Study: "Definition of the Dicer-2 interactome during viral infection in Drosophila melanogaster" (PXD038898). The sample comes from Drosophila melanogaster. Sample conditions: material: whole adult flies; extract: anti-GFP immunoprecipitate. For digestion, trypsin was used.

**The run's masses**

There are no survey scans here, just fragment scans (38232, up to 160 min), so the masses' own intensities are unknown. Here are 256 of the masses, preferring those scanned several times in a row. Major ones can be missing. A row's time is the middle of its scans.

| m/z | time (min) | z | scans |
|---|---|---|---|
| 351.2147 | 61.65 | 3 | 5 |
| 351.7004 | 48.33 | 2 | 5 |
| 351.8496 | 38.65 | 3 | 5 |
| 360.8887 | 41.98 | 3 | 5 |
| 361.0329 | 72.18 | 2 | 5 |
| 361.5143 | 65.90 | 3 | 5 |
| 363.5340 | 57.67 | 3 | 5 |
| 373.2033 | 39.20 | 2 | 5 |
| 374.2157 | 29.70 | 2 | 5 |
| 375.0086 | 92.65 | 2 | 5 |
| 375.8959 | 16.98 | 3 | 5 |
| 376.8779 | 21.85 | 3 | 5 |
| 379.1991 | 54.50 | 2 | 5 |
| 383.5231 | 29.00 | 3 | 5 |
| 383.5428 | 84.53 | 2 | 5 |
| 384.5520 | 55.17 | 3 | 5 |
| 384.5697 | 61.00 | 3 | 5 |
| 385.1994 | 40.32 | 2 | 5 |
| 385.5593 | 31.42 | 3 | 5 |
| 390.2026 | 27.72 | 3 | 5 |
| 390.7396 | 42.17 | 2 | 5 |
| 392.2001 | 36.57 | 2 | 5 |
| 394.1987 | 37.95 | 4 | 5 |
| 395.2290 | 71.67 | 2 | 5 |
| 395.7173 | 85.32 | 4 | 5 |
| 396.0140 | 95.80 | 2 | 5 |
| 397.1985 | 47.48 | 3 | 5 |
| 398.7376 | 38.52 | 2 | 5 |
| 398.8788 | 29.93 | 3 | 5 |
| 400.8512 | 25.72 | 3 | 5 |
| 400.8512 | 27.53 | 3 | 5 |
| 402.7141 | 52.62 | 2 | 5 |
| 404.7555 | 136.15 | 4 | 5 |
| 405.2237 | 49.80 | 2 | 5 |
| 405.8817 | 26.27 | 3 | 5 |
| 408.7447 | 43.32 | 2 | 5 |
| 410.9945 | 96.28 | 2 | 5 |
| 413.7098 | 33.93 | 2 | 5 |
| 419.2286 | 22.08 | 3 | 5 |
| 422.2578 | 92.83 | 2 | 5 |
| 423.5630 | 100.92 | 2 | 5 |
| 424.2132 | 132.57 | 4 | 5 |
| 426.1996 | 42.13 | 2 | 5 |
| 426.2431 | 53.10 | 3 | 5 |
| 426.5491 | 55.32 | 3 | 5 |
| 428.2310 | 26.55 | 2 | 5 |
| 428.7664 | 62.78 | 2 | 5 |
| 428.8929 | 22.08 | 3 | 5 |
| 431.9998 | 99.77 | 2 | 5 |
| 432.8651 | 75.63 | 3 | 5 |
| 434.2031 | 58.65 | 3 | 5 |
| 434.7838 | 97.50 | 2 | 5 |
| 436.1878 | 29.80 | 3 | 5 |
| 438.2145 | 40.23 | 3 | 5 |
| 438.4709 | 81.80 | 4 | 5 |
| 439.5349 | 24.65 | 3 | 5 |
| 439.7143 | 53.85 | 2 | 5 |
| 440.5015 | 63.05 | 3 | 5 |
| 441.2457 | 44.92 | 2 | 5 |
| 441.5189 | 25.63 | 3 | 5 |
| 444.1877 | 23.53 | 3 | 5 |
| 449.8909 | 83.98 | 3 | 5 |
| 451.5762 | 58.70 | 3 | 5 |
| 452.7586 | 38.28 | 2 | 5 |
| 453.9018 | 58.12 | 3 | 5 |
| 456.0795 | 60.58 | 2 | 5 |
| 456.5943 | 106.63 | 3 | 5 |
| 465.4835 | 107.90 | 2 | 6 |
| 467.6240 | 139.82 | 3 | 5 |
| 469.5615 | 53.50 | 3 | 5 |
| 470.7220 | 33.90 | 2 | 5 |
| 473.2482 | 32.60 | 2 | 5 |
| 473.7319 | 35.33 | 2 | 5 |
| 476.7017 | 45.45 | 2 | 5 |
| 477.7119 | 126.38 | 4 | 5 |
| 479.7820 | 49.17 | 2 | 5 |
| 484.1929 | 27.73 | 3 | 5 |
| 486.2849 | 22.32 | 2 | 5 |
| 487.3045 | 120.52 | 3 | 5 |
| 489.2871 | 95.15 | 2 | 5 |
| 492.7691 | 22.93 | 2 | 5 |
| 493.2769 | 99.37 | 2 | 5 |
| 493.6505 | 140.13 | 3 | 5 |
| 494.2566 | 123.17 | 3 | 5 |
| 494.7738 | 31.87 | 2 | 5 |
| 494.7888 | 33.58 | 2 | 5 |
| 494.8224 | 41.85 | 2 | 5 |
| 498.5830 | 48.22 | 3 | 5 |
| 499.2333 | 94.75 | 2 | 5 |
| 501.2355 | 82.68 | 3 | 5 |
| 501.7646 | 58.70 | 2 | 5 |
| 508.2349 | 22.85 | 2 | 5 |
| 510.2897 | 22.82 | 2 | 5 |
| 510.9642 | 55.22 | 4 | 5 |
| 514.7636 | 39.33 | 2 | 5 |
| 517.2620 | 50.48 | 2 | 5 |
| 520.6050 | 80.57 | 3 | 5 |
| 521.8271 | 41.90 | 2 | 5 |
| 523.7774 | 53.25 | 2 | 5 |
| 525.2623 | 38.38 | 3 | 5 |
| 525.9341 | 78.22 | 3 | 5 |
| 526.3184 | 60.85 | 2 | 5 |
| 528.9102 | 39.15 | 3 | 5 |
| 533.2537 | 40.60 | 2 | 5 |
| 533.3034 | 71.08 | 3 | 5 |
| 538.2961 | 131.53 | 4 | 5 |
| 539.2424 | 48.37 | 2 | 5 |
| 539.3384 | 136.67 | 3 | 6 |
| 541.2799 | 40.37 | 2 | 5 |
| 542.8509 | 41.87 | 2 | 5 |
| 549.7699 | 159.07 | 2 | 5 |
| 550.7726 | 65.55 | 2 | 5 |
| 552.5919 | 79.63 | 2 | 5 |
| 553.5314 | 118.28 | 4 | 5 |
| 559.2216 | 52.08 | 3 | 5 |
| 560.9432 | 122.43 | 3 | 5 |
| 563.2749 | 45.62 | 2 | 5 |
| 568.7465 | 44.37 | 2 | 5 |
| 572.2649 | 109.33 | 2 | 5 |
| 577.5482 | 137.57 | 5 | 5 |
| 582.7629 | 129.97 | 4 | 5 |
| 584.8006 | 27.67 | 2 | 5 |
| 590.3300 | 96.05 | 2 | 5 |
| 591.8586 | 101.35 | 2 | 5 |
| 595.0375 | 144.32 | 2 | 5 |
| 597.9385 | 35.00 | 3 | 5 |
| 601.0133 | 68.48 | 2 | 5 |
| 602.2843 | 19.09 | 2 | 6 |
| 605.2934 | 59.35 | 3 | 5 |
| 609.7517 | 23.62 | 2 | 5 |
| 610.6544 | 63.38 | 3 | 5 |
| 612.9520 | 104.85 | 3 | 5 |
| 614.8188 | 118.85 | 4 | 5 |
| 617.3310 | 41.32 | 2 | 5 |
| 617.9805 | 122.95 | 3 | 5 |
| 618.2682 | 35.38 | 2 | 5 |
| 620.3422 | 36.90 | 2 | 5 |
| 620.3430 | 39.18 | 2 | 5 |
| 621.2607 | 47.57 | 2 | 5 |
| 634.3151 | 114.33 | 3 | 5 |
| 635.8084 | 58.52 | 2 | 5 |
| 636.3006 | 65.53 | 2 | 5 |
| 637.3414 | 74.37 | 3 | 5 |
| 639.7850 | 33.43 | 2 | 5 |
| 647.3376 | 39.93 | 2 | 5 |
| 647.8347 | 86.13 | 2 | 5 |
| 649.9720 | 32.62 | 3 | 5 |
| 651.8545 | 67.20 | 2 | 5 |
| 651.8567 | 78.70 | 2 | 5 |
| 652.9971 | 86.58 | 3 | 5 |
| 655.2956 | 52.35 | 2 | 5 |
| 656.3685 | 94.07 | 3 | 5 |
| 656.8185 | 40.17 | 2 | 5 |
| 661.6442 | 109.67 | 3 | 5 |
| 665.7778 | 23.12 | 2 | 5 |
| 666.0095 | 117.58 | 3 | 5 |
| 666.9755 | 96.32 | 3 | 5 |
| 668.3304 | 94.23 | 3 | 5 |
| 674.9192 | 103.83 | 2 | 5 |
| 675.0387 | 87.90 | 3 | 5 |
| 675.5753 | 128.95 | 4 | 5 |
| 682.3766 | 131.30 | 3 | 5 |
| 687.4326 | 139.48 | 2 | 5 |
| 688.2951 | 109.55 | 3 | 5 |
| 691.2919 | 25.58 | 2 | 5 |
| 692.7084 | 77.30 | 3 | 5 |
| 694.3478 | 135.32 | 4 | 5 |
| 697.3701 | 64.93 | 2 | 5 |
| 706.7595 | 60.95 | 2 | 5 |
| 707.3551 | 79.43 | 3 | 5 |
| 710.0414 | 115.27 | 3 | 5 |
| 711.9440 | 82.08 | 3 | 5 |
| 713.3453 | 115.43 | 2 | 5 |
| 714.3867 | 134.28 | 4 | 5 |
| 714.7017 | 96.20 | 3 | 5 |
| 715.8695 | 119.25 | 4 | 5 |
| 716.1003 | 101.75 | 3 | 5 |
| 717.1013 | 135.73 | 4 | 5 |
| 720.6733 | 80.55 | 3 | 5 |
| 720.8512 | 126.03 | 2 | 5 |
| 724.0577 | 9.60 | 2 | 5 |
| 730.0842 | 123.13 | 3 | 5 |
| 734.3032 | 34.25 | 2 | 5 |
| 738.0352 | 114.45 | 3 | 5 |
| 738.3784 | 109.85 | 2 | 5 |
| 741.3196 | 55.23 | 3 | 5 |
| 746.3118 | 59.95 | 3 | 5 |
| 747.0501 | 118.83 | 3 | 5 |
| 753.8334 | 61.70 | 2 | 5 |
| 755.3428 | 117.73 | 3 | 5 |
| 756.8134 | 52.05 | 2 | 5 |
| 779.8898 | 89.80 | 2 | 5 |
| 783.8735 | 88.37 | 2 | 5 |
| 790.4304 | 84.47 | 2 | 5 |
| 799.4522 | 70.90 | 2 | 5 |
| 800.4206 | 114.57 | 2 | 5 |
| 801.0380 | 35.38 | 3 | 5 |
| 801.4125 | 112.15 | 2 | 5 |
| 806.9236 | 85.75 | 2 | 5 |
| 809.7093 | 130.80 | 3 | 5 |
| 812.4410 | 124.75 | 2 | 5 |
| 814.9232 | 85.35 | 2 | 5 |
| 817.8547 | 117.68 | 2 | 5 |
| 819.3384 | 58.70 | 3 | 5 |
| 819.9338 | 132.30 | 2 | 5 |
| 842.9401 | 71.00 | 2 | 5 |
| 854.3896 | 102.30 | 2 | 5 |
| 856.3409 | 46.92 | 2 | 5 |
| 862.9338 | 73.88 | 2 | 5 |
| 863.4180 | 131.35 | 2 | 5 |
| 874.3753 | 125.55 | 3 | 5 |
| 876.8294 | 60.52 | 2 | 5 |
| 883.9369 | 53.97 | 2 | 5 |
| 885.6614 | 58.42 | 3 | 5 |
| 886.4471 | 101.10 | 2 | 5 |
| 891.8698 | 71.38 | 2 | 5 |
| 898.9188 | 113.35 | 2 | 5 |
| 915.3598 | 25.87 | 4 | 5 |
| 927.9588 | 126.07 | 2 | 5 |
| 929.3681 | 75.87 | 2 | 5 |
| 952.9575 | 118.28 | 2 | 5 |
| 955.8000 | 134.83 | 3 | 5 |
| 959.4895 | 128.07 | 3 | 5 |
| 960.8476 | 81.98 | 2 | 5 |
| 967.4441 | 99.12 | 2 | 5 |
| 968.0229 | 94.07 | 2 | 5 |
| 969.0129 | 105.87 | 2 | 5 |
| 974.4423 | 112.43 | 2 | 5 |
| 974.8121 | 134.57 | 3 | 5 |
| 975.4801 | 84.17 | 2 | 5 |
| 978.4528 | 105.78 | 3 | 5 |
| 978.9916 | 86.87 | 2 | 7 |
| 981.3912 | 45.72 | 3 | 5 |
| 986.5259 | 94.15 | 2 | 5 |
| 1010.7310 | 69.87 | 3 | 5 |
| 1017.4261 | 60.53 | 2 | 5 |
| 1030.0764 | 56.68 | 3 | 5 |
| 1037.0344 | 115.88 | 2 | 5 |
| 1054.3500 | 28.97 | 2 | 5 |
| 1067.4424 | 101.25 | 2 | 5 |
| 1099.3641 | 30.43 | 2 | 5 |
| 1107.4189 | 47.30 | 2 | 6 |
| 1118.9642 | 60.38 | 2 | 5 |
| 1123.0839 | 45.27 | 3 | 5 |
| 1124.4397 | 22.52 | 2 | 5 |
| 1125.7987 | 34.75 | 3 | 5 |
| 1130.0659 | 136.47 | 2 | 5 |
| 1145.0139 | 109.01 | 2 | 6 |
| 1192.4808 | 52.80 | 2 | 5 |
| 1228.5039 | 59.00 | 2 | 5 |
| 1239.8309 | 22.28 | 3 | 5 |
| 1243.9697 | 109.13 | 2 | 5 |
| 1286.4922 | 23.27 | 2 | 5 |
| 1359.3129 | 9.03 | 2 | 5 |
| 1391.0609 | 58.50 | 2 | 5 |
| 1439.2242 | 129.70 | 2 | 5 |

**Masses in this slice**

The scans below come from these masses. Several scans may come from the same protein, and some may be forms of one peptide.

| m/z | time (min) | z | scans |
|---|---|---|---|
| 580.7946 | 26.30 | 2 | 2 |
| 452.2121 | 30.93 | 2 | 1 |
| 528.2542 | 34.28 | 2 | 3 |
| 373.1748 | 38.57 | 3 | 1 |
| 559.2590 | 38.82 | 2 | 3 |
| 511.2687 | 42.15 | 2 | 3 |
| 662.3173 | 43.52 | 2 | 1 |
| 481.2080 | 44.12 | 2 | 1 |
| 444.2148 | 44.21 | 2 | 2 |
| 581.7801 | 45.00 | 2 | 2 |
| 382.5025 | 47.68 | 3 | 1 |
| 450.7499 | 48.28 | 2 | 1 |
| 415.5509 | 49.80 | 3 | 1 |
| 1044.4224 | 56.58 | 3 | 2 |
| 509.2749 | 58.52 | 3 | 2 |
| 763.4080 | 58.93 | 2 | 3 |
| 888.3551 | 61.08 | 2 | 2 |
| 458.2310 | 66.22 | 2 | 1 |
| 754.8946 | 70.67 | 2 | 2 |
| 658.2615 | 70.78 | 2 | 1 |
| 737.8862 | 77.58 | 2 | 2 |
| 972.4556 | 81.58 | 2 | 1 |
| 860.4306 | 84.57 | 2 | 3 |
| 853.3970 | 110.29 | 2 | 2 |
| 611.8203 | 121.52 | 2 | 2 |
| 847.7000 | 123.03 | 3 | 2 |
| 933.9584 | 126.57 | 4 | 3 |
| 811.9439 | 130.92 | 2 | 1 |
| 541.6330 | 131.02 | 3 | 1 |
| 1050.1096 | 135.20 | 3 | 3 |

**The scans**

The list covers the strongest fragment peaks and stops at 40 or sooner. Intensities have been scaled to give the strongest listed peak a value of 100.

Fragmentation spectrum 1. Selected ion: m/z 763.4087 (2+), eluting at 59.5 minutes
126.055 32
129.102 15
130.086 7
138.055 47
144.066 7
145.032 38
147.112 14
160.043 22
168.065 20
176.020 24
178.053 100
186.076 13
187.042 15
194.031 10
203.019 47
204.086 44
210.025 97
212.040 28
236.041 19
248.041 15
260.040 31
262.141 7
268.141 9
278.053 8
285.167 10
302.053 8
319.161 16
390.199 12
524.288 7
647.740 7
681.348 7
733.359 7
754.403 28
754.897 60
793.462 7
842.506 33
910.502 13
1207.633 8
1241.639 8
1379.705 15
Match: QRPNLLAGGTGAAGDK (prob. 90%)
Source protein: Factor interacting with poly(A) polymerase 1 (Fip1, Q9VN31)
Assigned peaks: 129.102 is y1-H2O+, 130.086 is y1-NH3+, 147.112 is y1+, 262.141 is y2+, 268.141 is b2-NH3+, 285.167 is b2+, 319.161 is y3+, 390.199 is y4+, 524.288 is b11-H2O++, 681.348 is b15-H2O++, 733.359 is y9+, 754.403 is prec-H2O++, 754.897 is prec-NH3++, 793.462 is b7+, 1207.633 is b13+, 1241.639 is y14+, 1379.705 is b15+

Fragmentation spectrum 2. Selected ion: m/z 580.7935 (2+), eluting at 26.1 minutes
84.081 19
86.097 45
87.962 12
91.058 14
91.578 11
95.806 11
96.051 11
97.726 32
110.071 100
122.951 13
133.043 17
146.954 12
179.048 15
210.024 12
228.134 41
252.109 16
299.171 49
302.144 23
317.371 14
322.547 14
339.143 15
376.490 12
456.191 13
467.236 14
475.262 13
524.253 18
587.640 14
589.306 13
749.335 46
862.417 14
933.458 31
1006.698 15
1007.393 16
Match: unknown

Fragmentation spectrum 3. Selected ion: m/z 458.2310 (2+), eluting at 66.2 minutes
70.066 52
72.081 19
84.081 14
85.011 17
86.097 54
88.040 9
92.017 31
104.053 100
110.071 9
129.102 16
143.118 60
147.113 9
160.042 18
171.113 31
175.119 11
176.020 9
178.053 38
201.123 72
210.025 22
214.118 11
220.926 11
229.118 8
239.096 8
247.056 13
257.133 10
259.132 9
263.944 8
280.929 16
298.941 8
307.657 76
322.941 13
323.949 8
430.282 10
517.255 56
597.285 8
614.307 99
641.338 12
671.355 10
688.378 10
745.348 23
Match: GIMPPNMR (prob. 95%)
Source protein: Factor interacting with poly(A) polymerase 1 (Fip1, Q9VN31)
Assigned peaks: 70.066 is P immonium, 86.097 is L/I immonium, 104.053 is M immonium, 143.118 is a2+, 171.113 is b2+, 175.119 is y1+, 259.132 is y4++, 307.657 is y5++, 517.255 is y4+, 597.285 is y5-NH3+, 614.307 is y5+, 745.348 is y6+

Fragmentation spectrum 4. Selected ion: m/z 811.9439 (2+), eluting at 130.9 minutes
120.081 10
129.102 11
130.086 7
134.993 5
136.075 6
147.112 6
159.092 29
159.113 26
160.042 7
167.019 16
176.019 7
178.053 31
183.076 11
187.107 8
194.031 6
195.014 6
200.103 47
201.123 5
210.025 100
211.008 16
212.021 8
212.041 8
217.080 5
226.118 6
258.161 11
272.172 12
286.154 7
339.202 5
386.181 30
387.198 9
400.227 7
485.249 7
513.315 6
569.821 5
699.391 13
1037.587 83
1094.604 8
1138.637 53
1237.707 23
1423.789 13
Match: AQWVTPQIWLQPR (prob. 99%)
Source protein: Gram-negative bacteria-binding protein 3 (GNBP3, Q9NHA8)
Assigned peaks: 159.092 is W immonium, 183.076 is b2-NH3+, 200.103 is b2+, 201.123 is internal VT, 226.118 is internal PQ, 258.161 is internal WV-CO, 272.172 is y2+, 286.154 is internal WV, 339.202 is internal PQI, 386.181 is b3+, 400.227 is y3+, 485.249 is b4+, 513.315 is y4+, 569.821 is y9++, 699.391 is y5+, 1037.587 is y8+, 1138.637 is y9+, 1237.707 is y10+, 1423.789 is y11+

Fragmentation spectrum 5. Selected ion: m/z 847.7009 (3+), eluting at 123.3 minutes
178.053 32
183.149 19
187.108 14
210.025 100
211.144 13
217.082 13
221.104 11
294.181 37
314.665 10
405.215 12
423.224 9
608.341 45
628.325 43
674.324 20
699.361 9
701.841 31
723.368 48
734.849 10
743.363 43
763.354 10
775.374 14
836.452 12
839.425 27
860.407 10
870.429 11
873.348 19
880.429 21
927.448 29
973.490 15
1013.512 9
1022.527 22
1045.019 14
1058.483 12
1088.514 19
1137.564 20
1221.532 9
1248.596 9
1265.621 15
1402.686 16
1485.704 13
Match: MPPNMNMGPPPGMMMGGNAPPQMR (prob. 90%)
Source protein: Factor interacting with poly(A) polymerase 1 (Fip1, Q9VN31)
Assigned peaks: 314.665 is y5++, 628.325 is y5+, 699.361 is y6+, 870.429 is y8+, 873.348 is b8+, 927.448 is y9+, 1058.483 is y10+, 1221.532 is b12+

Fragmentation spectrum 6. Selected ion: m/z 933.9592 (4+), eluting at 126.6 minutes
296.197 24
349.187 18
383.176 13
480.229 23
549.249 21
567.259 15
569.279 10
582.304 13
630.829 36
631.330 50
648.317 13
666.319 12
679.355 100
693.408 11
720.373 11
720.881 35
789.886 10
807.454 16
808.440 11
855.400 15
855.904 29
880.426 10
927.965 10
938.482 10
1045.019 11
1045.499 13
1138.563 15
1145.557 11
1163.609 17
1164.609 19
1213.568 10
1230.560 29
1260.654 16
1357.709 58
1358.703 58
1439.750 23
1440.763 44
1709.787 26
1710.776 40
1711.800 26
Match: ELTPGHAHMQQPPPGMPPPGMSVPPPQMGGPPPNLR as its M+1 isotope (prob. 90%)
Source protein: Factor interacting with poly(A) polymerase 1 (Fip1, Q9VN31)
Assigned peaks: 349.187 is internal PPPG, 383.176 is internal PPGM, 480.229 is internal PPPGM, 567.259 is internal PPPGMS, 569.279 is internal PPGMSV, 582.304 is y11++, 630.829 is y12++, 631.330 is y12++ M+1, 679.355 is y13++, 693.408 is y6+, 720.373 is y14-NH3++, 720.881 is y14-NH3++ M+1, 789.886 is b15++, 807.454 is y8+, 855.400 is b16++, 855.904 is b16++ M+1, 938.482 is y9+, 1145.557 is y23-H2O++, 1163.609 is y11+, 1164.609 is y11+ M+1, 1230.560 is b11+, 1260.654 is y12+, 1357.709 is y13+, 1358.703 is y13+ M+1, 1439.750 is y14-NH3+, 1440.763 is y14-NH3+ M+1, 1709.787 is b16+, 1710.776 is b16+ M+1

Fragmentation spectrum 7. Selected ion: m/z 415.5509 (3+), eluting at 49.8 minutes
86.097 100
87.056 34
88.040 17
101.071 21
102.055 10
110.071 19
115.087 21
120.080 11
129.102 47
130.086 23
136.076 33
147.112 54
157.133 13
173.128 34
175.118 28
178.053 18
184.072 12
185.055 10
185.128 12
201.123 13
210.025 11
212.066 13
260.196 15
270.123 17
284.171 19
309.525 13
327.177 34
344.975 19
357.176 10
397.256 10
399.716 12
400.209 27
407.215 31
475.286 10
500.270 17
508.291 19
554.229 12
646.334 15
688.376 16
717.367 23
Match: NNSLQYQLHK (prob. 90%)
Source protein: Eukaryotic translation initiation factor 4E1 (eIF4E1, P48598)
Assigned peaks: 86.097 is L/I immonium, 87.056 is a1+, 101.071 is Q immonium, 110.071 is H immonium, 129.102 is y1-H2O+, 130.086 is y1-NH3+, 136.076 is Y immonium, 147.112 is y1+, 173.128 is internal SL-CO, 201.123 is internal SL, 212.066 is b2-NH3+, 284.171 is y2+, 397.256 is y3+, 400.209 is y6-NH3++, 500.270 is y8-NH3++, 508.291 is y4-NH3+, 688.376 is y5+

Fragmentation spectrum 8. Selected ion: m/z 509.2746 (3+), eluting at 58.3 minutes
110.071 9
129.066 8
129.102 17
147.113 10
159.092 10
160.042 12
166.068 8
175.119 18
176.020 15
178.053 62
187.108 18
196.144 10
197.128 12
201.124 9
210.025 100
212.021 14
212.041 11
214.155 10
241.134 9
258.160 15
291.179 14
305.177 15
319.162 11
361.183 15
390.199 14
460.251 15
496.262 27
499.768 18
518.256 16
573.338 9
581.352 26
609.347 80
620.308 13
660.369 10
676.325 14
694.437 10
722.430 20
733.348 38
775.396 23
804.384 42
The same neutral mass as scan 1, in a different charge state. Shared peaks include that scan's y1+, y3+, y4+ and y9+.
Match: QRPNLLAGGTGAAGDK (prob. 99%)
Source protein: Factor interacting with poly(A) polymerase 1 (Fip1, Q9VN31)
Assigned peaks: 129.102 is y1-H2O+, 147.113 is y1+, 305.177 is b5++, 319.162 is y3+, 390.199 is y4+, 496.262 is b4+, 518.256 is y6+, 581.352 is a5+, 609.347 is b5+, 676.325 is y8+, 694.437 is a6+, 722.430 is b6+, 733.348 is y9+, 804.384 is y10+

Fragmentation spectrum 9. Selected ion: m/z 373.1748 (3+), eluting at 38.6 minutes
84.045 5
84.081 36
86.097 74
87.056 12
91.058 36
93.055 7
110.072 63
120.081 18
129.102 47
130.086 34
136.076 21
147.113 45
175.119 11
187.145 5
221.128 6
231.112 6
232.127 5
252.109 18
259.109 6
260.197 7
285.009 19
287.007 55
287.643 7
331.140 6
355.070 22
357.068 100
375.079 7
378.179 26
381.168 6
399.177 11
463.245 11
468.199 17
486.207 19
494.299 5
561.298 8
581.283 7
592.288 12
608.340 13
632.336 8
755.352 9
Match: NTFYEC(cam)KR (prob. 95%)
Source protein: Cytochrome c oxidase assembly factor 5 (Dmel\CG13018, Q4V429)
Assigned peaks: 84.045 is E-H2O immonium, 84.081 is K-NH3 immonium, 87.056 is a1+, 120.081 is F immonium, 136.076 is Y immonium, 175.119 is y1+, 232.127 is y3++, 287.643 is y4-H2O++, 378.179 is y5++, 463.245 is y3+, 592.288 is y4+, 755.352 is y5+

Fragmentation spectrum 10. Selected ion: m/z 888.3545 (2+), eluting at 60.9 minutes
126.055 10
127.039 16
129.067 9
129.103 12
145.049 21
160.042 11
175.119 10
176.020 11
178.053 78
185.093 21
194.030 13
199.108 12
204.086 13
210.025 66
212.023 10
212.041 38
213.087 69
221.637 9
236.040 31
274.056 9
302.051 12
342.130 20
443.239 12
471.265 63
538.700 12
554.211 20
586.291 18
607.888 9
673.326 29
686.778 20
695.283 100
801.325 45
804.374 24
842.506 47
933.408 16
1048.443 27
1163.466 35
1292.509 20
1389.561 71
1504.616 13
Match: SSPDPEDDEMSDGPAAR (prob. 99%)
Source protein: Factor interacting with poly(A) polymerase 1 (Fip1, Q9VN31)
Assigned peaks: 175.119 is y1+, 185.093 is internal SP, 213.087 is internal PD, 342.130 is internal DPE, 471.265 is y5+, 554.211 is internal PDPED, 586.291 is y6+, 673.326 is y7+, 686.778 is y13-NH3++, 695.283 is y13++, 801.325 is y15++, 804.374 is y8+, 933.408 is y9+, 1048.443 is y10+, 1163.466 is y11+, 1292.509 is y12+, 1389.561 is y13+

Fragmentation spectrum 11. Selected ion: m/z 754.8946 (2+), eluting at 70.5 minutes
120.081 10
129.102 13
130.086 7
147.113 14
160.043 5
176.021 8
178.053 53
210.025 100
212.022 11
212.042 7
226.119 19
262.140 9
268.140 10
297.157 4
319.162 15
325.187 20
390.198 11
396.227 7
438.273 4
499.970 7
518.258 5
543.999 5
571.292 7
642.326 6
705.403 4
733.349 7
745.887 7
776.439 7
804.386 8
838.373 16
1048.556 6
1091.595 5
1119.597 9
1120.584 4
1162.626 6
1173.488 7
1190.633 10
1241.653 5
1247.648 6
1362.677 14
Compared with scan 8, the neutral mass is about 17.03 Da lighter. Recurring here: scan 8's y1+, y3+, y4+, y6+, y9+ and y10+. Shifted by that mass: scan 8's b6+ to 705.403.
Match: (pyro)-QRPNLLAGGTGAAGDK (prob. 99%)
Source protein: Factor interacting with poly(A) polymerase 1 (Fip1, Q9VN31)
Assigned peaks: 129.102 is y1-H2O+, 130.086 is y1-NH3+, 147.113 is y1+, 262.140 is y2+, 268.140 is b2+, 319.162 is y3+, 325.187 is internal PNL, 390.198 is y4+, 438.273 is internal PNLL, 518.258 is y6+, 705.403 is b6+, 733.349 is y9+, 745.887 is prec-H2O++, 776.439 is b7+, 804.386 is y10+, 1048.556 is b11+, 1091.595 is a12+, 1119.597 is b12+, 1190.633 is b13+, 1241.653 is y14+, 1247.648 is b14+, 1362.677 is b15+

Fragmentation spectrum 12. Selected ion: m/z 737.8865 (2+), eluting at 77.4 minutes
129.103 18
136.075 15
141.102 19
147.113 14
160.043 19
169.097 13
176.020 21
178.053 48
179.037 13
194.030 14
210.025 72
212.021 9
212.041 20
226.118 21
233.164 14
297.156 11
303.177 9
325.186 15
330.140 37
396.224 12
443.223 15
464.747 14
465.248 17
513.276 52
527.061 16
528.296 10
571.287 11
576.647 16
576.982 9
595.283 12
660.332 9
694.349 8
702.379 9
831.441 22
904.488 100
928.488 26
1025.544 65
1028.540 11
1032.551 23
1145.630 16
Match: SNQLQPIVYEQR (prob. 99%)
Source protein: LP08340p (A9UNH0)
Assigned peaks: 136.075 is Y immonium, 303.177 is y2+, 330.140 is b3+, 443.223 is b4+, 571.287 is b5+, 595.283 is y4+, 694.349 is y5+, 904.488 is y7+, 1025.544 is b9-H2O+, 1032.551 is y8+, 1145.630 is y9+

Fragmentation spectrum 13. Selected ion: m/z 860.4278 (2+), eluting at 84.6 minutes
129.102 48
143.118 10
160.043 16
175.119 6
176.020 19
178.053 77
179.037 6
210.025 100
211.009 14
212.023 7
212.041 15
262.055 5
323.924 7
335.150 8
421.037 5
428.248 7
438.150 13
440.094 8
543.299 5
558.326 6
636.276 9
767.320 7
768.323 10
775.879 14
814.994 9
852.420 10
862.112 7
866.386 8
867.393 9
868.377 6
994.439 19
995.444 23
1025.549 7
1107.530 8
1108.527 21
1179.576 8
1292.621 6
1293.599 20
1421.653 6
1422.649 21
Match: AVKENAIQVMTAEC(cam)R (prob. 99%)
Source protein: Factor interacting with poly(A) polymerase 1 (Fip1, Q9VN31)
Assigned peaks: 143.118 is a2+, 175.119 is y1+, 335.150 is y2+, 428.248 is b4+, 636.276 is y5+, 767.320 is y6+, 866.386 is y7+, 867.393 is y7+ M+1, 994.439 is y8+, 995.444 is y8+ M+1, 1107.530 is y9+, 1292.621 is y11+, 1421.653 is y12+

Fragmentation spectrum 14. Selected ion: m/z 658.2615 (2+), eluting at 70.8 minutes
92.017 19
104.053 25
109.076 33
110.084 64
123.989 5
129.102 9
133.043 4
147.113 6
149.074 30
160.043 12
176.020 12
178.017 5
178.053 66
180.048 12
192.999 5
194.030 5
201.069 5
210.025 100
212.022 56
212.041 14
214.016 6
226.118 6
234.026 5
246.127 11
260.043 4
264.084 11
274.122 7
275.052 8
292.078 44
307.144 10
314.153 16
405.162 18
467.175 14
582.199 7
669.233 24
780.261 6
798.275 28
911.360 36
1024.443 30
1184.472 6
Match: MC(cam)LLESDC(cam)C(cam)K (prob. 99%)
Source protein: Cytochrome c oxidase assembly factor 5 (Dmel\CG13018, Q4V429)
Assigned peaks: 104.053 is M immonium, 129.102 is y1-H2O+, 133.043 is C(cam) immonium, 147.113 is y1+, 264.084 is a2+, 292.078 is b2+, 307.144 is y2+, 405.162 is b3+, 467.175 is y3+, 582.199 is y4+, 669.233 is y5+, 780.261 is y6-H2O+, 798.275 is y6+, 911.360 is y7+, 1024.443 is y8+, 1184.472 is y9+

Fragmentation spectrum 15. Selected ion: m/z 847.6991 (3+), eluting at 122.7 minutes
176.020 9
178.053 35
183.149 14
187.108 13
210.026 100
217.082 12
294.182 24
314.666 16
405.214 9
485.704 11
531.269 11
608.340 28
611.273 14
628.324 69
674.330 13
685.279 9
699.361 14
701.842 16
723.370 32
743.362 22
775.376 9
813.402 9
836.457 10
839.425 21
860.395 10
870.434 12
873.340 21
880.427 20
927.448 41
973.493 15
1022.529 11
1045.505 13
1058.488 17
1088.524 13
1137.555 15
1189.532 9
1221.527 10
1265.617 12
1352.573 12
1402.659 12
The same precursor as scan 5. The peaks in common include that scan's b8+, b12+, y5+, y5++, y6+, y8+, y9+ and y10+.
Match: MPPNMNMGPPPGMMMGGNAPPQMR (prob. 90%)
Source protein: Factor interacting with poly(A) polymerase 1 (Fip1, Q9VN31)
Assigned peaks: 314.666 is y5++, 531.269 is y4+, 611.273 is internal PPPGMM, 628.324 is y5+, 685.279 is b6+, 699.361 is y6+, 813.402 is y7+, 870.434 is y8+, 873.340 is b8+, 927.448 is y9+, 1058.488 is y10+, 1189.532 is y11+, 1221.527 is b12+, 1352.573 is b13+

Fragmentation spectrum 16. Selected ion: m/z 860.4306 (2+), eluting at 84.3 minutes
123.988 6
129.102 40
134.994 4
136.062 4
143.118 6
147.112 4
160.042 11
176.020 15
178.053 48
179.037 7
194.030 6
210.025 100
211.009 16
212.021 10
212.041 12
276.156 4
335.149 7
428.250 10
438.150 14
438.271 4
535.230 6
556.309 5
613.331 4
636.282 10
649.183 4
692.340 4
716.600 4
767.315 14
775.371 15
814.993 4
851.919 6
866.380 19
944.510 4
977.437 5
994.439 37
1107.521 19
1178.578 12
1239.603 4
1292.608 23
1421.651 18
Same precursor as scan 13 and at about the same time. Recurring here: scan 13's y2+, y5+, y6+, y7+, y8+, y9+, y11+ and y12+.
Match: AVKENAIQVMTAEC(cam)R (prob. 99%)
Source protein: Factor interacting with poly(A) polymerase 1 (Fip1, Q9VN31)
Assigned peaks: 143.118 is a2+, 335.149 is y2+, 428.250 is b4+, 535.230 is y4+, 613.331 is b6+, 636.282 is y5+, 767.315 is y6+, 775.371 is y13++, 851.919 is prec-NH3++, 866.380 is y7+, 994.439 is y8+, 1107.521 is y9+, 1178.578 is y10+, 1292.608 is y11+, 1421.651 is y12+

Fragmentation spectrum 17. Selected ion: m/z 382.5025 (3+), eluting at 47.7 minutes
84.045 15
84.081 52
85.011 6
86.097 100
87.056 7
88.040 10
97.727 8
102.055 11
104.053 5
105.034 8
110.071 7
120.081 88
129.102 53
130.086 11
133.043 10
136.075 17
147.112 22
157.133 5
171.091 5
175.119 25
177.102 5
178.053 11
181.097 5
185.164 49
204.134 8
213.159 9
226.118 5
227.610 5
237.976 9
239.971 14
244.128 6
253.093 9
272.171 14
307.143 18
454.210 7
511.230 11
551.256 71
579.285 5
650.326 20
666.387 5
Match: FKDDEGFC(cam)K (prob. 99%)
Source protein: DNA-binding protein modulo (mod, P13469)
Assigned peaks: 84.045 is E-H2O immonium, 84.081 is K-NH3 immonium, 88.040 is D immonium, 102.055 is E immonium, 120.081 is F immonium, 129.102 is y1-H2O+, 130.086 is y1-NH3+, 133.043 is C(cam) immonium, 147.112 is y1+, 227.610 is y3++, 307.143 is y2+, 454.210 is y3+, 511.230 is y4+

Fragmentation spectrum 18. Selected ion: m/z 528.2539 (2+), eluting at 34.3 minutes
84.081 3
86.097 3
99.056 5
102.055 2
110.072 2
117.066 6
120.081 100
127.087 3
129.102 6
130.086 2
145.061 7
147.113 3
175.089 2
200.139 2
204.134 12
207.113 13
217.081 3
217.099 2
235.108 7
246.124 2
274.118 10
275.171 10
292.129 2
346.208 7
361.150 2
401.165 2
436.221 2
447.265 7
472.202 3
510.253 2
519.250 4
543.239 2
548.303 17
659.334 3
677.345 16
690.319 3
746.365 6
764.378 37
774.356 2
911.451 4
Match: GSFSETTAAGK (prob. 99%)
Source protein: Gram-negative bacteria-binding protein 3 (GNBP3, Q9NHA8)
Assigned peaks: 84.081 is K-NH3 immonium, 102.055 is E immonium, 117.066 is a2+, 120.081 is F immonium, 129.102 is y1-H2O+, 130.086 is y1-NH3+, 145.061 is b2+, 147.113 is y1+, 204.134 is y2+, 207.113 is internal SF-CO, 217.081 is internal SE, 217.099 is internal SF-H2O, 235.108 is internal SF, 274.118 is b3-H2O+, 275.171 is y3+, 292.129 is b3+, 346.208 is y4+, 361.150 is b4-H2O+, 519.250 is prec-H2O++, 548.303 is y6+, 659.334 is y7-H2O+, 677.345 is y7+, 746.365 is y8-H2O+, 764.378 is y8+, 911.451 is y9+

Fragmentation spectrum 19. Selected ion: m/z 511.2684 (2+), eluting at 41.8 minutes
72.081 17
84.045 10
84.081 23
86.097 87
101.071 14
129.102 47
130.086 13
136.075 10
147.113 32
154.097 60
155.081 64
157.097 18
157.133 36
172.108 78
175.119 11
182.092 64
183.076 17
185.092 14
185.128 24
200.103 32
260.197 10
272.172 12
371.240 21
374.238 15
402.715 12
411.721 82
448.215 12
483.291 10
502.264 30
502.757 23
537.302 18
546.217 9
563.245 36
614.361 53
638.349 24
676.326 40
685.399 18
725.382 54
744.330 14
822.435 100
Match: QAPSTYNIK (prob. 99%)
Source protein: Factor interacting with poly(A) polymerase 1 (Fip1, Q9VN31)
Assigned peaks: 84.045 is Q-NH3 immonium, 84.081 is K-NH3 immonium, 86.097 is L/I immonium, 101.071 is a1+, 129.102 is y1-H2O+, 130.086 is y1-NH3+, 136.075 is Y immonium, 147.113 is y1+, 157.097 is internal PS-CO, 172.108 is a2+, 182.092 is b2-H2O+, 183.076 is b2-NH3+, 185.092 is internal PS, 200.103 is b2+, 260.197 is y2+, 374.238 is y3+, 402.715 is y7-H2O++, 411.721 is y7++, 502.264 is prec-H2O++, 502.757 is prec-NH3++, 537.302 is y4+, 563.245 is internal PSTYN, 638.349 is y5+, 676.326 is internal PSTYNI, 725.382 is y6+, 744.330 is b7-H2O+, 822.435 is y7+

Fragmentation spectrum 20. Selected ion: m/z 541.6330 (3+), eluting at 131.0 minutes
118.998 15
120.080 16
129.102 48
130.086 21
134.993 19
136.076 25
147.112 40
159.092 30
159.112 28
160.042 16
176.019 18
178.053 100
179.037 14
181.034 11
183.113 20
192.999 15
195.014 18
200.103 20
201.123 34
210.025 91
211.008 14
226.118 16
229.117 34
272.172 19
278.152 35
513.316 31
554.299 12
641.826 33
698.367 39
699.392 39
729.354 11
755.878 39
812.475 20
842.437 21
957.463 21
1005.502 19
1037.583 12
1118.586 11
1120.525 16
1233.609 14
The same neutral mass as scan 4, at another charge and at about the same time. Recurring here: that scan's b2+, y2+, y4+, y5+ and y8+.
Match: AQWVTPQIWLQPR (prob. 99%)
Source protein: Gram-negative bacteria-binding protein 3 (GNBP3, Q9NHA8)
Assigned peaks: 159.092 is W immonium, 200.103 is b2+, 272.172 is y2+, 513.316 is y4+, 699.392 is y5+, 812.475 is y6+, 1037.583 is y8+

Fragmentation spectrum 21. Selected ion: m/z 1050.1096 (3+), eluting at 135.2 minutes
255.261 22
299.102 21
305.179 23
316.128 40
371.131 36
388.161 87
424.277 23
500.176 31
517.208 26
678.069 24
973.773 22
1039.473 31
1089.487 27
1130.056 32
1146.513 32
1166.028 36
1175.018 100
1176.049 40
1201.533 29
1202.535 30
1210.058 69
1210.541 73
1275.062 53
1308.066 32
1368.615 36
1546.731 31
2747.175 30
Match: not identified

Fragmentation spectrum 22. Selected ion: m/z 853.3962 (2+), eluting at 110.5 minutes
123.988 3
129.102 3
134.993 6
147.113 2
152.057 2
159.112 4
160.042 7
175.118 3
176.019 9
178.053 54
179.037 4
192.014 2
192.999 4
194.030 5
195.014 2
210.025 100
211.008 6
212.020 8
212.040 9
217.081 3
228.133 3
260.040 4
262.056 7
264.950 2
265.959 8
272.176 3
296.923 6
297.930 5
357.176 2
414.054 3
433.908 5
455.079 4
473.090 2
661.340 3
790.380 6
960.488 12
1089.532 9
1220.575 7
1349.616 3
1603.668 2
Match: LNEEMEGLEAGTWAR (prob. 90%)
Source protein: Gram-negative bacteria-binding protein 3 (GNBP3, Q9NHA8)
Assigned peaks: 175.118 is y1+, 228.133 is b2+, 357.176 is b3+, 661.340 is y6+, 790.380 is y7+, 960.488 is y9+, 1089.532 is y10+, 1220.575 is y11+, 1349.616 is y12+

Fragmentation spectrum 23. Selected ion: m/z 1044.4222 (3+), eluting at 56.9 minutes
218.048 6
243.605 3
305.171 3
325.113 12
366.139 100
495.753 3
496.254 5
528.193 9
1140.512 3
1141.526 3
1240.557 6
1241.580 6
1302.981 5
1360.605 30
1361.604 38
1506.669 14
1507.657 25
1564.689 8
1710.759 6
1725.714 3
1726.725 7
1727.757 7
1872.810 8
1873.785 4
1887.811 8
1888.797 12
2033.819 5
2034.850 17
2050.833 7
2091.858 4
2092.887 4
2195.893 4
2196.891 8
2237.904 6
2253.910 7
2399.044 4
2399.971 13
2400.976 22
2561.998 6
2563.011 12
Match: not identified

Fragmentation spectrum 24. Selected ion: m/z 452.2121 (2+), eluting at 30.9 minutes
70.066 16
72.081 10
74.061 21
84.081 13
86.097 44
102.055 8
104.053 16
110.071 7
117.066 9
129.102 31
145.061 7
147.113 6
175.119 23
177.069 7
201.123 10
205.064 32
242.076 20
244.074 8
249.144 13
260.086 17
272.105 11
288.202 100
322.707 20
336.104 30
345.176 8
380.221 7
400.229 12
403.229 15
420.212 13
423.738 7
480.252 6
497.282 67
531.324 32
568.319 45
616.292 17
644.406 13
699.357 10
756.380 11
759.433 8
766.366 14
Match: M(ox)GMAPPQR (prob. 99%)
Source protein: Factor interacting with poly(A) polymerase 1 (Fip1, Q9VN31)
Assigned peaks: 70.066 is P immonium, 104.053 is M immonium, 175.119 is y1+, 177.069 is a2+, 205.064 is b2+, 249.144 is y4++, 272.105 is b3-CH4SO+, 336.104 is b3+, 400.229 is y3+, 420.212 is prec-CH4SO++, 480.252 is y4-NH3+, 497.282 is y4+, 568.319 is y5+, 699.357 is y6+, 756.380 is y7+
Another precursor seems to contribute: GSDIKDIR (2+), giving 145.061 is b2+, 260.086 is b3+, 288.202 is y2+, 403.229 is y3+, 531.324 is y4+, 616.292 is b6+, 644.406 is y5+, 759.433 is y6+

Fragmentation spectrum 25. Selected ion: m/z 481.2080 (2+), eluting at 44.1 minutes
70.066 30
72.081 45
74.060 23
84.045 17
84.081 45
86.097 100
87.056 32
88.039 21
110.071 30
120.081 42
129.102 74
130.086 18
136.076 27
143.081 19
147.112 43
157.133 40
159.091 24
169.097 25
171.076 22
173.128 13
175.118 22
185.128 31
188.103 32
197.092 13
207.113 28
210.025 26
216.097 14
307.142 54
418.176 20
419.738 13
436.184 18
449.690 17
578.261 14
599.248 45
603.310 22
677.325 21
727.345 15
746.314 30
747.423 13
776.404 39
Against scan 9, this peptide measures about 156.10 Da lighter. Moved by the same mass: scan 9's y3+ to 307.142 (y2+ here), y4+ to 436.184 (y3+ here), y5+ to 599.248 (y4+ here).
Match: NTFYEC(cam)K (prob. 99%)
Source protein: Cytochrome c oxidase assembly factor 5 (Dmel\CG13018, Q4V429)
Assigned peaks: 74.060 is T immonium, 84.045 is E-H2O immonium, 84.081 is K-NH3 immonium, 87.056 is a1+, 120.081 is F immonium, 129.102 is y1-H2O+, 130.086 is y1-NH3+, 136.076 is Y immonium, 147.112 is y1+, 188.103 is a2+, 216.097 is b2+, 307.142 is y2+, 418.176 is y3-H2O+, 436.184 is y3+, 599.248 is y4+, 746.314 is y5+

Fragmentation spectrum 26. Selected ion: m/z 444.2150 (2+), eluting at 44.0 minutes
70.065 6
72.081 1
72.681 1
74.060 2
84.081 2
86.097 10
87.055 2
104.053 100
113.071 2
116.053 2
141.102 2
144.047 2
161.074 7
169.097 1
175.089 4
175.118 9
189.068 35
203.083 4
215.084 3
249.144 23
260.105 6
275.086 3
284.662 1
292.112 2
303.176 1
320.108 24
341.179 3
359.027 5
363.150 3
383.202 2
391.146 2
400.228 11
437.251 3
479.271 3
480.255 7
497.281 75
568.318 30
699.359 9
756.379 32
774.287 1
Compared with scan 24, the neutral mass is about 15.99 Da lighter. Shared peaks include scan 24's y1+, y3+, y4+, y4++, y5+, y6+ and y7+. Moved by the same mass: scan 24's b2+ to 189.068, b3+ to 320.108.
Match: MGMAPPQR (prob. 99%)
Source protein: Factor interacting with poly(A) polymerase 1 (Fip1, Q9VN31)
Assigned peaks: 70.065 is P immonium, 104.053 is M immonium, 141.102 is internal AP-CO, 161.074 is a2+, 169.097 is internal AP, 175.089 is internal MA-CO, 175.118 is y1+, 189.068 is b2+, 203.083 is internal MA, 249.144 is y4++, 260.105 is internal GMA, 284.662 is y5++, 292.112 is a3+, 303.176 is y2+, 320.108 is b3+, 363.150 is a4+, 383.202 is y3-NH3+, 391.146 is b4+, 400.228 is y3+, 479.271 is y4-H2O+, 480.255 is y4-NH3+, 497.281 is y4+, 568.318 is y5+, 699.359 is y6+, 756.379 is y7+

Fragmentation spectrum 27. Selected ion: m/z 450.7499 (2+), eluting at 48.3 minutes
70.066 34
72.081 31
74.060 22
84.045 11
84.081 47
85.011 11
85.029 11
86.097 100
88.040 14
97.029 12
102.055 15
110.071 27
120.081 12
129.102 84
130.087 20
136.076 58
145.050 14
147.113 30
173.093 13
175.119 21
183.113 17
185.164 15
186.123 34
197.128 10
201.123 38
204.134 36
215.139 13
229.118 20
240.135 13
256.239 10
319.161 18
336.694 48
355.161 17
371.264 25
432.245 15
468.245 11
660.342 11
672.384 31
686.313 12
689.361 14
Match: LDPNKWK (prob. 70%)
Source protein: Gram-negative bacteria-binding protein 3 (GNBP3, Q9NHA8), if the peptide is right
Assigned peaks: 70.066 is P immonium, 84.081 is K-NH3 immonium, 86.097 is L/I immonium, 88.040 is D immonium, 129.102 is y1-H2O+, 130.087 is y1-NH3+, 147.113 is y1+, 201.123 is a2+, 229.118 is b2+, 336.694 is y5++, 672.384 is y5+

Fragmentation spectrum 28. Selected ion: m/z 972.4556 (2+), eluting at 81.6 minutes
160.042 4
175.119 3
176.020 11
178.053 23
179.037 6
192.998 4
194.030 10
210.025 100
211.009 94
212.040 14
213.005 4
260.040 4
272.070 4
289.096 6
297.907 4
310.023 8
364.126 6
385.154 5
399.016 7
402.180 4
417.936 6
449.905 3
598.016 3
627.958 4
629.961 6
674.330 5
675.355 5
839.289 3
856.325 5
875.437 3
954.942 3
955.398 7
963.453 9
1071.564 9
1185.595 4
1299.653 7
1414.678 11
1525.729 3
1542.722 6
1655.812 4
Match: QC(cam)LQDNNVPAEC(cam)QVLR (prob. 99%)
Source protein: Cytochrome c oxidase assembly factor 5 (Dmel\CG13018, Q4V429)
Assigned peaks: 175.119 is y1+, 272.070 is b2-NH3+, 289.096 is b2+, 385.154 is b3-NH3+, 402.180 is b3+, 675.355 is y5+, 856.325 is b7-NH3+, 875.437 is y7+, 955.398 is b8-NH3+, 963.453 is prec-H2O++, 1071.564 is y9+, 1185.595 is y10+, 1299.653 is y11+, 1414.678 is y12+, 1525.729 is y13-NH3+, 1542.722 is y13+, 1655.812 is y14+

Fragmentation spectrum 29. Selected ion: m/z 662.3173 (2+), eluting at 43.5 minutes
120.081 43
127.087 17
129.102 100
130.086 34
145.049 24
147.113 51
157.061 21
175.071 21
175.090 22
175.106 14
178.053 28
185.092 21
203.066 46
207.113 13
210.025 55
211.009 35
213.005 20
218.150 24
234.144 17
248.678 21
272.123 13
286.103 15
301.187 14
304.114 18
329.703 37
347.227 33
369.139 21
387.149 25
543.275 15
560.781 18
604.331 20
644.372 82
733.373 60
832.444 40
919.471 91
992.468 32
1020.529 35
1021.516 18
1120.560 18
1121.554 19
Match: SDTTSVEQETVK (prob. 99%)
Source protein: LP08340p (A9UNH0)
Assigned peaks: 129.102 is y1-H2O+, 130.086 is y1-NH3+, 147.113 is y1+, 175.071 is a2+, 203.066 is b2+, 286.103 is b3-H2O+, 304.114 is b3+, 347.227 is y3+, 387.149 is b4-H2O+, 604.331 is y5+, 733.373 is y6+, 832.444 is y7+, 919.471 is y8+, 1020.529 is y9+

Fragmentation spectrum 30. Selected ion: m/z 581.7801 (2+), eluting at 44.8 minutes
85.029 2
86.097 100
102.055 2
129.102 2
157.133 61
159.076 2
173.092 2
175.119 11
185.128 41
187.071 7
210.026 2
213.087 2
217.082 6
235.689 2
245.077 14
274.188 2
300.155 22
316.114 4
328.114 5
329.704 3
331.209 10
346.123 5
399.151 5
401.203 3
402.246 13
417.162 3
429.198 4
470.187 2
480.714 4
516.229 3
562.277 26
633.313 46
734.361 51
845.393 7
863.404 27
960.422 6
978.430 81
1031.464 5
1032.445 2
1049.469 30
Match: LADETAC(cam)AGVR (prob. 99%)
Source protein: Cytochrome c oxidase assembly factor 5 (Dmel\CG13018, Q4V429)
Assigned peaks: 86.097 is L/I immonium, 102.055 is E immonium, 157.133 is a2+, 159.076 is internal AD-CO, 173.092 is internal TA, 175.119 is y1+, 185.128 is b2+, 187.071 is internal AD, 217.082 is internal DE-CO, 245.077 is internal DE, 274.188 is y2+, 300.155 is b3+, 316.114 is internal ADE, 328.114 is internal DET-H2O, 331.209 is y3+, 346.123 is internal DET, 401.203 is a4+, 402.246 is y4+, 417.162 is internal ADET, 429.198 is b4+, 480.714 is y9-H2O++, 516.229 is y10-H2O++, 562.277 is y5+, 633.313 is y6+, 734.361 is y7+, 845.393 is y8-H2O+, 863.404 is y8+, 960.422 is y9-H2O+, 978.430 is y9+, 1031.464 is y10-H2O+, 1032.445 is y10-NH3+, 1049.469 is y10+

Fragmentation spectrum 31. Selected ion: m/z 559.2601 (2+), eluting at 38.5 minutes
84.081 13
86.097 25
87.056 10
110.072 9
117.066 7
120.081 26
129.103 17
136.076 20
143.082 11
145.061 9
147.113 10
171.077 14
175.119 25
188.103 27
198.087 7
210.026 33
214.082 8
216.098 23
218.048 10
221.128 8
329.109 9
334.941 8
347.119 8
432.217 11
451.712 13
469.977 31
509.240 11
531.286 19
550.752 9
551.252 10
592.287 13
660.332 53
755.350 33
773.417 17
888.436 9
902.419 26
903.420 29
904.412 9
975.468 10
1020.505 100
Same neutral mass as scan 9, at another charge and at about the same time. Shared peaks include scan 9's y1+, y4+ and y5+.
Match: NTFYEC(cam)KR (prob. 95%)
Source protein: Cytochrome c oxidase assembly factor 5 (Dmel\CG13018, Q4V429)
Assigned peaks: 84.081 is K-NH3 immonium, 87.056 is a1+, 120.081 is F immonium, 136.076 is Y immonium, 175.119 is y1+, 188.103 is a2+, 198.087 is b2-H2O+, 216.098 is b2+, 451.712 is y6++, 592.287 is y4+, 755.350 is y5+, 902.419 is y6+, 903.420 is y6+ M+1

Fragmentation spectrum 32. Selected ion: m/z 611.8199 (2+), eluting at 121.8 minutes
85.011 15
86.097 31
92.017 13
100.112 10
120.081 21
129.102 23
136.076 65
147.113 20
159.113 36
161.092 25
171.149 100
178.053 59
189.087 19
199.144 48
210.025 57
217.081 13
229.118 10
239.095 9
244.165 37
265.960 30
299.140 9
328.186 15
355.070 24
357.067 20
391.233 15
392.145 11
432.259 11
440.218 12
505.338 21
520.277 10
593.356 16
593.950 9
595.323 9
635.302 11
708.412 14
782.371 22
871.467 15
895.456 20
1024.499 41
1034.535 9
Match: VVELFDEFPK (prob. 99%)
Source protein: Large ribosomal subunit protein uL10 (RpLP0, P19889)
Assigned peaks: 86.097 is L/I immonium, 120.081 is F immonium, 129.102 is y1-H2O+, 147.113 is y1+, 171.149 is a2+, 199.144 is b2+, 229.118 is internal VE, 244.165 is y2+, 328.186 is b3+, 391.233 is y3+, 392.145 is internal FDE, 520.277 is y4+, 635.302 is y5+, 782.371 is y6+, 895.456 is y7+, 1024.499 is y8+

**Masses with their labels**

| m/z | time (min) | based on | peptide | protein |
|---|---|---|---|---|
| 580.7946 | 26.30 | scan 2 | unknown | - |
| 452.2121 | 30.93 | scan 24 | M(ox)GMAPPQR | Fip1 |
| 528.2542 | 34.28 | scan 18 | GSFSETTAAGK | GNBP3 |
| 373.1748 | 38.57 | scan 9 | NTFYEC(cam)KR | Cytochrome c oxidase assembly factor 5 (Q4V429) |
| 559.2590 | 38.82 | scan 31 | NTFYEC(cam)KR | Cytochrome c oxidase assembly factor 5 (Q4V429) |
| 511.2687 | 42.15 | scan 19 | QAPSTYNIK | Fip1 |
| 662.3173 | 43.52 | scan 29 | SDTTSVEQETVK | LP08340p (A9UNH0) |
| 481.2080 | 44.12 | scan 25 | NTFYEC(cam)K | Cytochrome c oxidase assembly factor 5 (Q4V429) |
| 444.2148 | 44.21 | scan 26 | MGMAPPQR | Fip1 |
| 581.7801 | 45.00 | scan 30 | LADETAC(cam)AGVR | Cytochrome c oxidase assembly factor 5 (Q4V429) |
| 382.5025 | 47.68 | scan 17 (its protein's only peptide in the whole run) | FKDDEGFC(cam)K | mod (rests on one peptide) |
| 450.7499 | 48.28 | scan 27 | LDPNKWK (uncertain) | GNBP3, if the peptide is right |
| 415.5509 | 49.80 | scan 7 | NNSLQYQLHK | eIF4E1 |
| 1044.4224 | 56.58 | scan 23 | unknown | - |
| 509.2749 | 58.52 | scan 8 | QRPNLLAGGTGAAGDK | Fip1 |
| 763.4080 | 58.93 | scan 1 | QRPNLLAGGTGAAGDK | Fip1 |
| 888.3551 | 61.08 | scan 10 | SSPDPEDDEMSDGPAAR | Fip1 |
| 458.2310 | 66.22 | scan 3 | GIMPPNMR | Fip1 |
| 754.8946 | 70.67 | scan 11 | (pyro)-QRPNLLAGGTGAAGDK | Fip1 |
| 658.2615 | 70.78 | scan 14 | MC(cam)LLESDC(cam)C(cam)K | Cytochrome c oxidase assembly factor 5 (Q4V429) |
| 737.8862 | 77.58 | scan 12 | SNQLQPIVYEQR | LP08340p (A9UNH0) |
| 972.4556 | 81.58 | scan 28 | QC(cam)LQDNNVPAEC(cam)QVLR | Cytochrome c oxidase assembly factor 5 (Q4V429) |
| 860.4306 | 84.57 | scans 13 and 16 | AVKENAIQVMTAEC(cam)R | Fip1 |
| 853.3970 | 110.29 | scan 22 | LNEEMEGLEAGTWAR | GNBP3 |
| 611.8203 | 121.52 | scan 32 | VVELFDEFPK | RpLP0 |
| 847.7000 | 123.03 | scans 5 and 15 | MPPNMNMGPPPGMMMGGNAPPQMR | Fip1 |
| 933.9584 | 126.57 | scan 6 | ELTPGHAHMQQPPPGMPPPGMSVPPPQMGGPPPNLR as its M+1 isotope | Fip1 |
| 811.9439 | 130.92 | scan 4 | AQWVTPQIWLQPR | GNBP3 |
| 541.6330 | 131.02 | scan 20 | AQWVTPQIWLQPR | GNBP3 |
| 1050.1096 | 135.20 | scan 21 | unknown | - |

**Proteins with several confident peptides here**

- Scans 1, 3, 5, 6, 8, 10, 11, 13, 15, 16, 19, 24 and 26: 8 peptides of Factor interacting with poly(A) polymerase 1 (Fip1, Q9VN31). These scans cover residues 122-138, 167-191, 356-370 and 427-502 of its 701 residues.
- Scans 4, 18, 20 and 22: 3 peptides of Gram-negative bacteria-binding protein 3 (GNBP3, Q9NHA8). These scans cover residues 60-74, 297-309 and 400-410 of its 490 residues. Scan 27 may belong here too.
- Scans 9, 14, 25, 28, 30 and 31: 5 peptides of Cytochrome c oxidase assembly factor 5 (Dmel\CG13018, Q4V429). These scans cover residues 10-20, 25-34 and 41-64 of its 79 residues.
- Scans 12 and 29: 2 peptides of LP08340p (A9UNH0). These scans cover residues 446-457 and 562-573 of its 642 residues.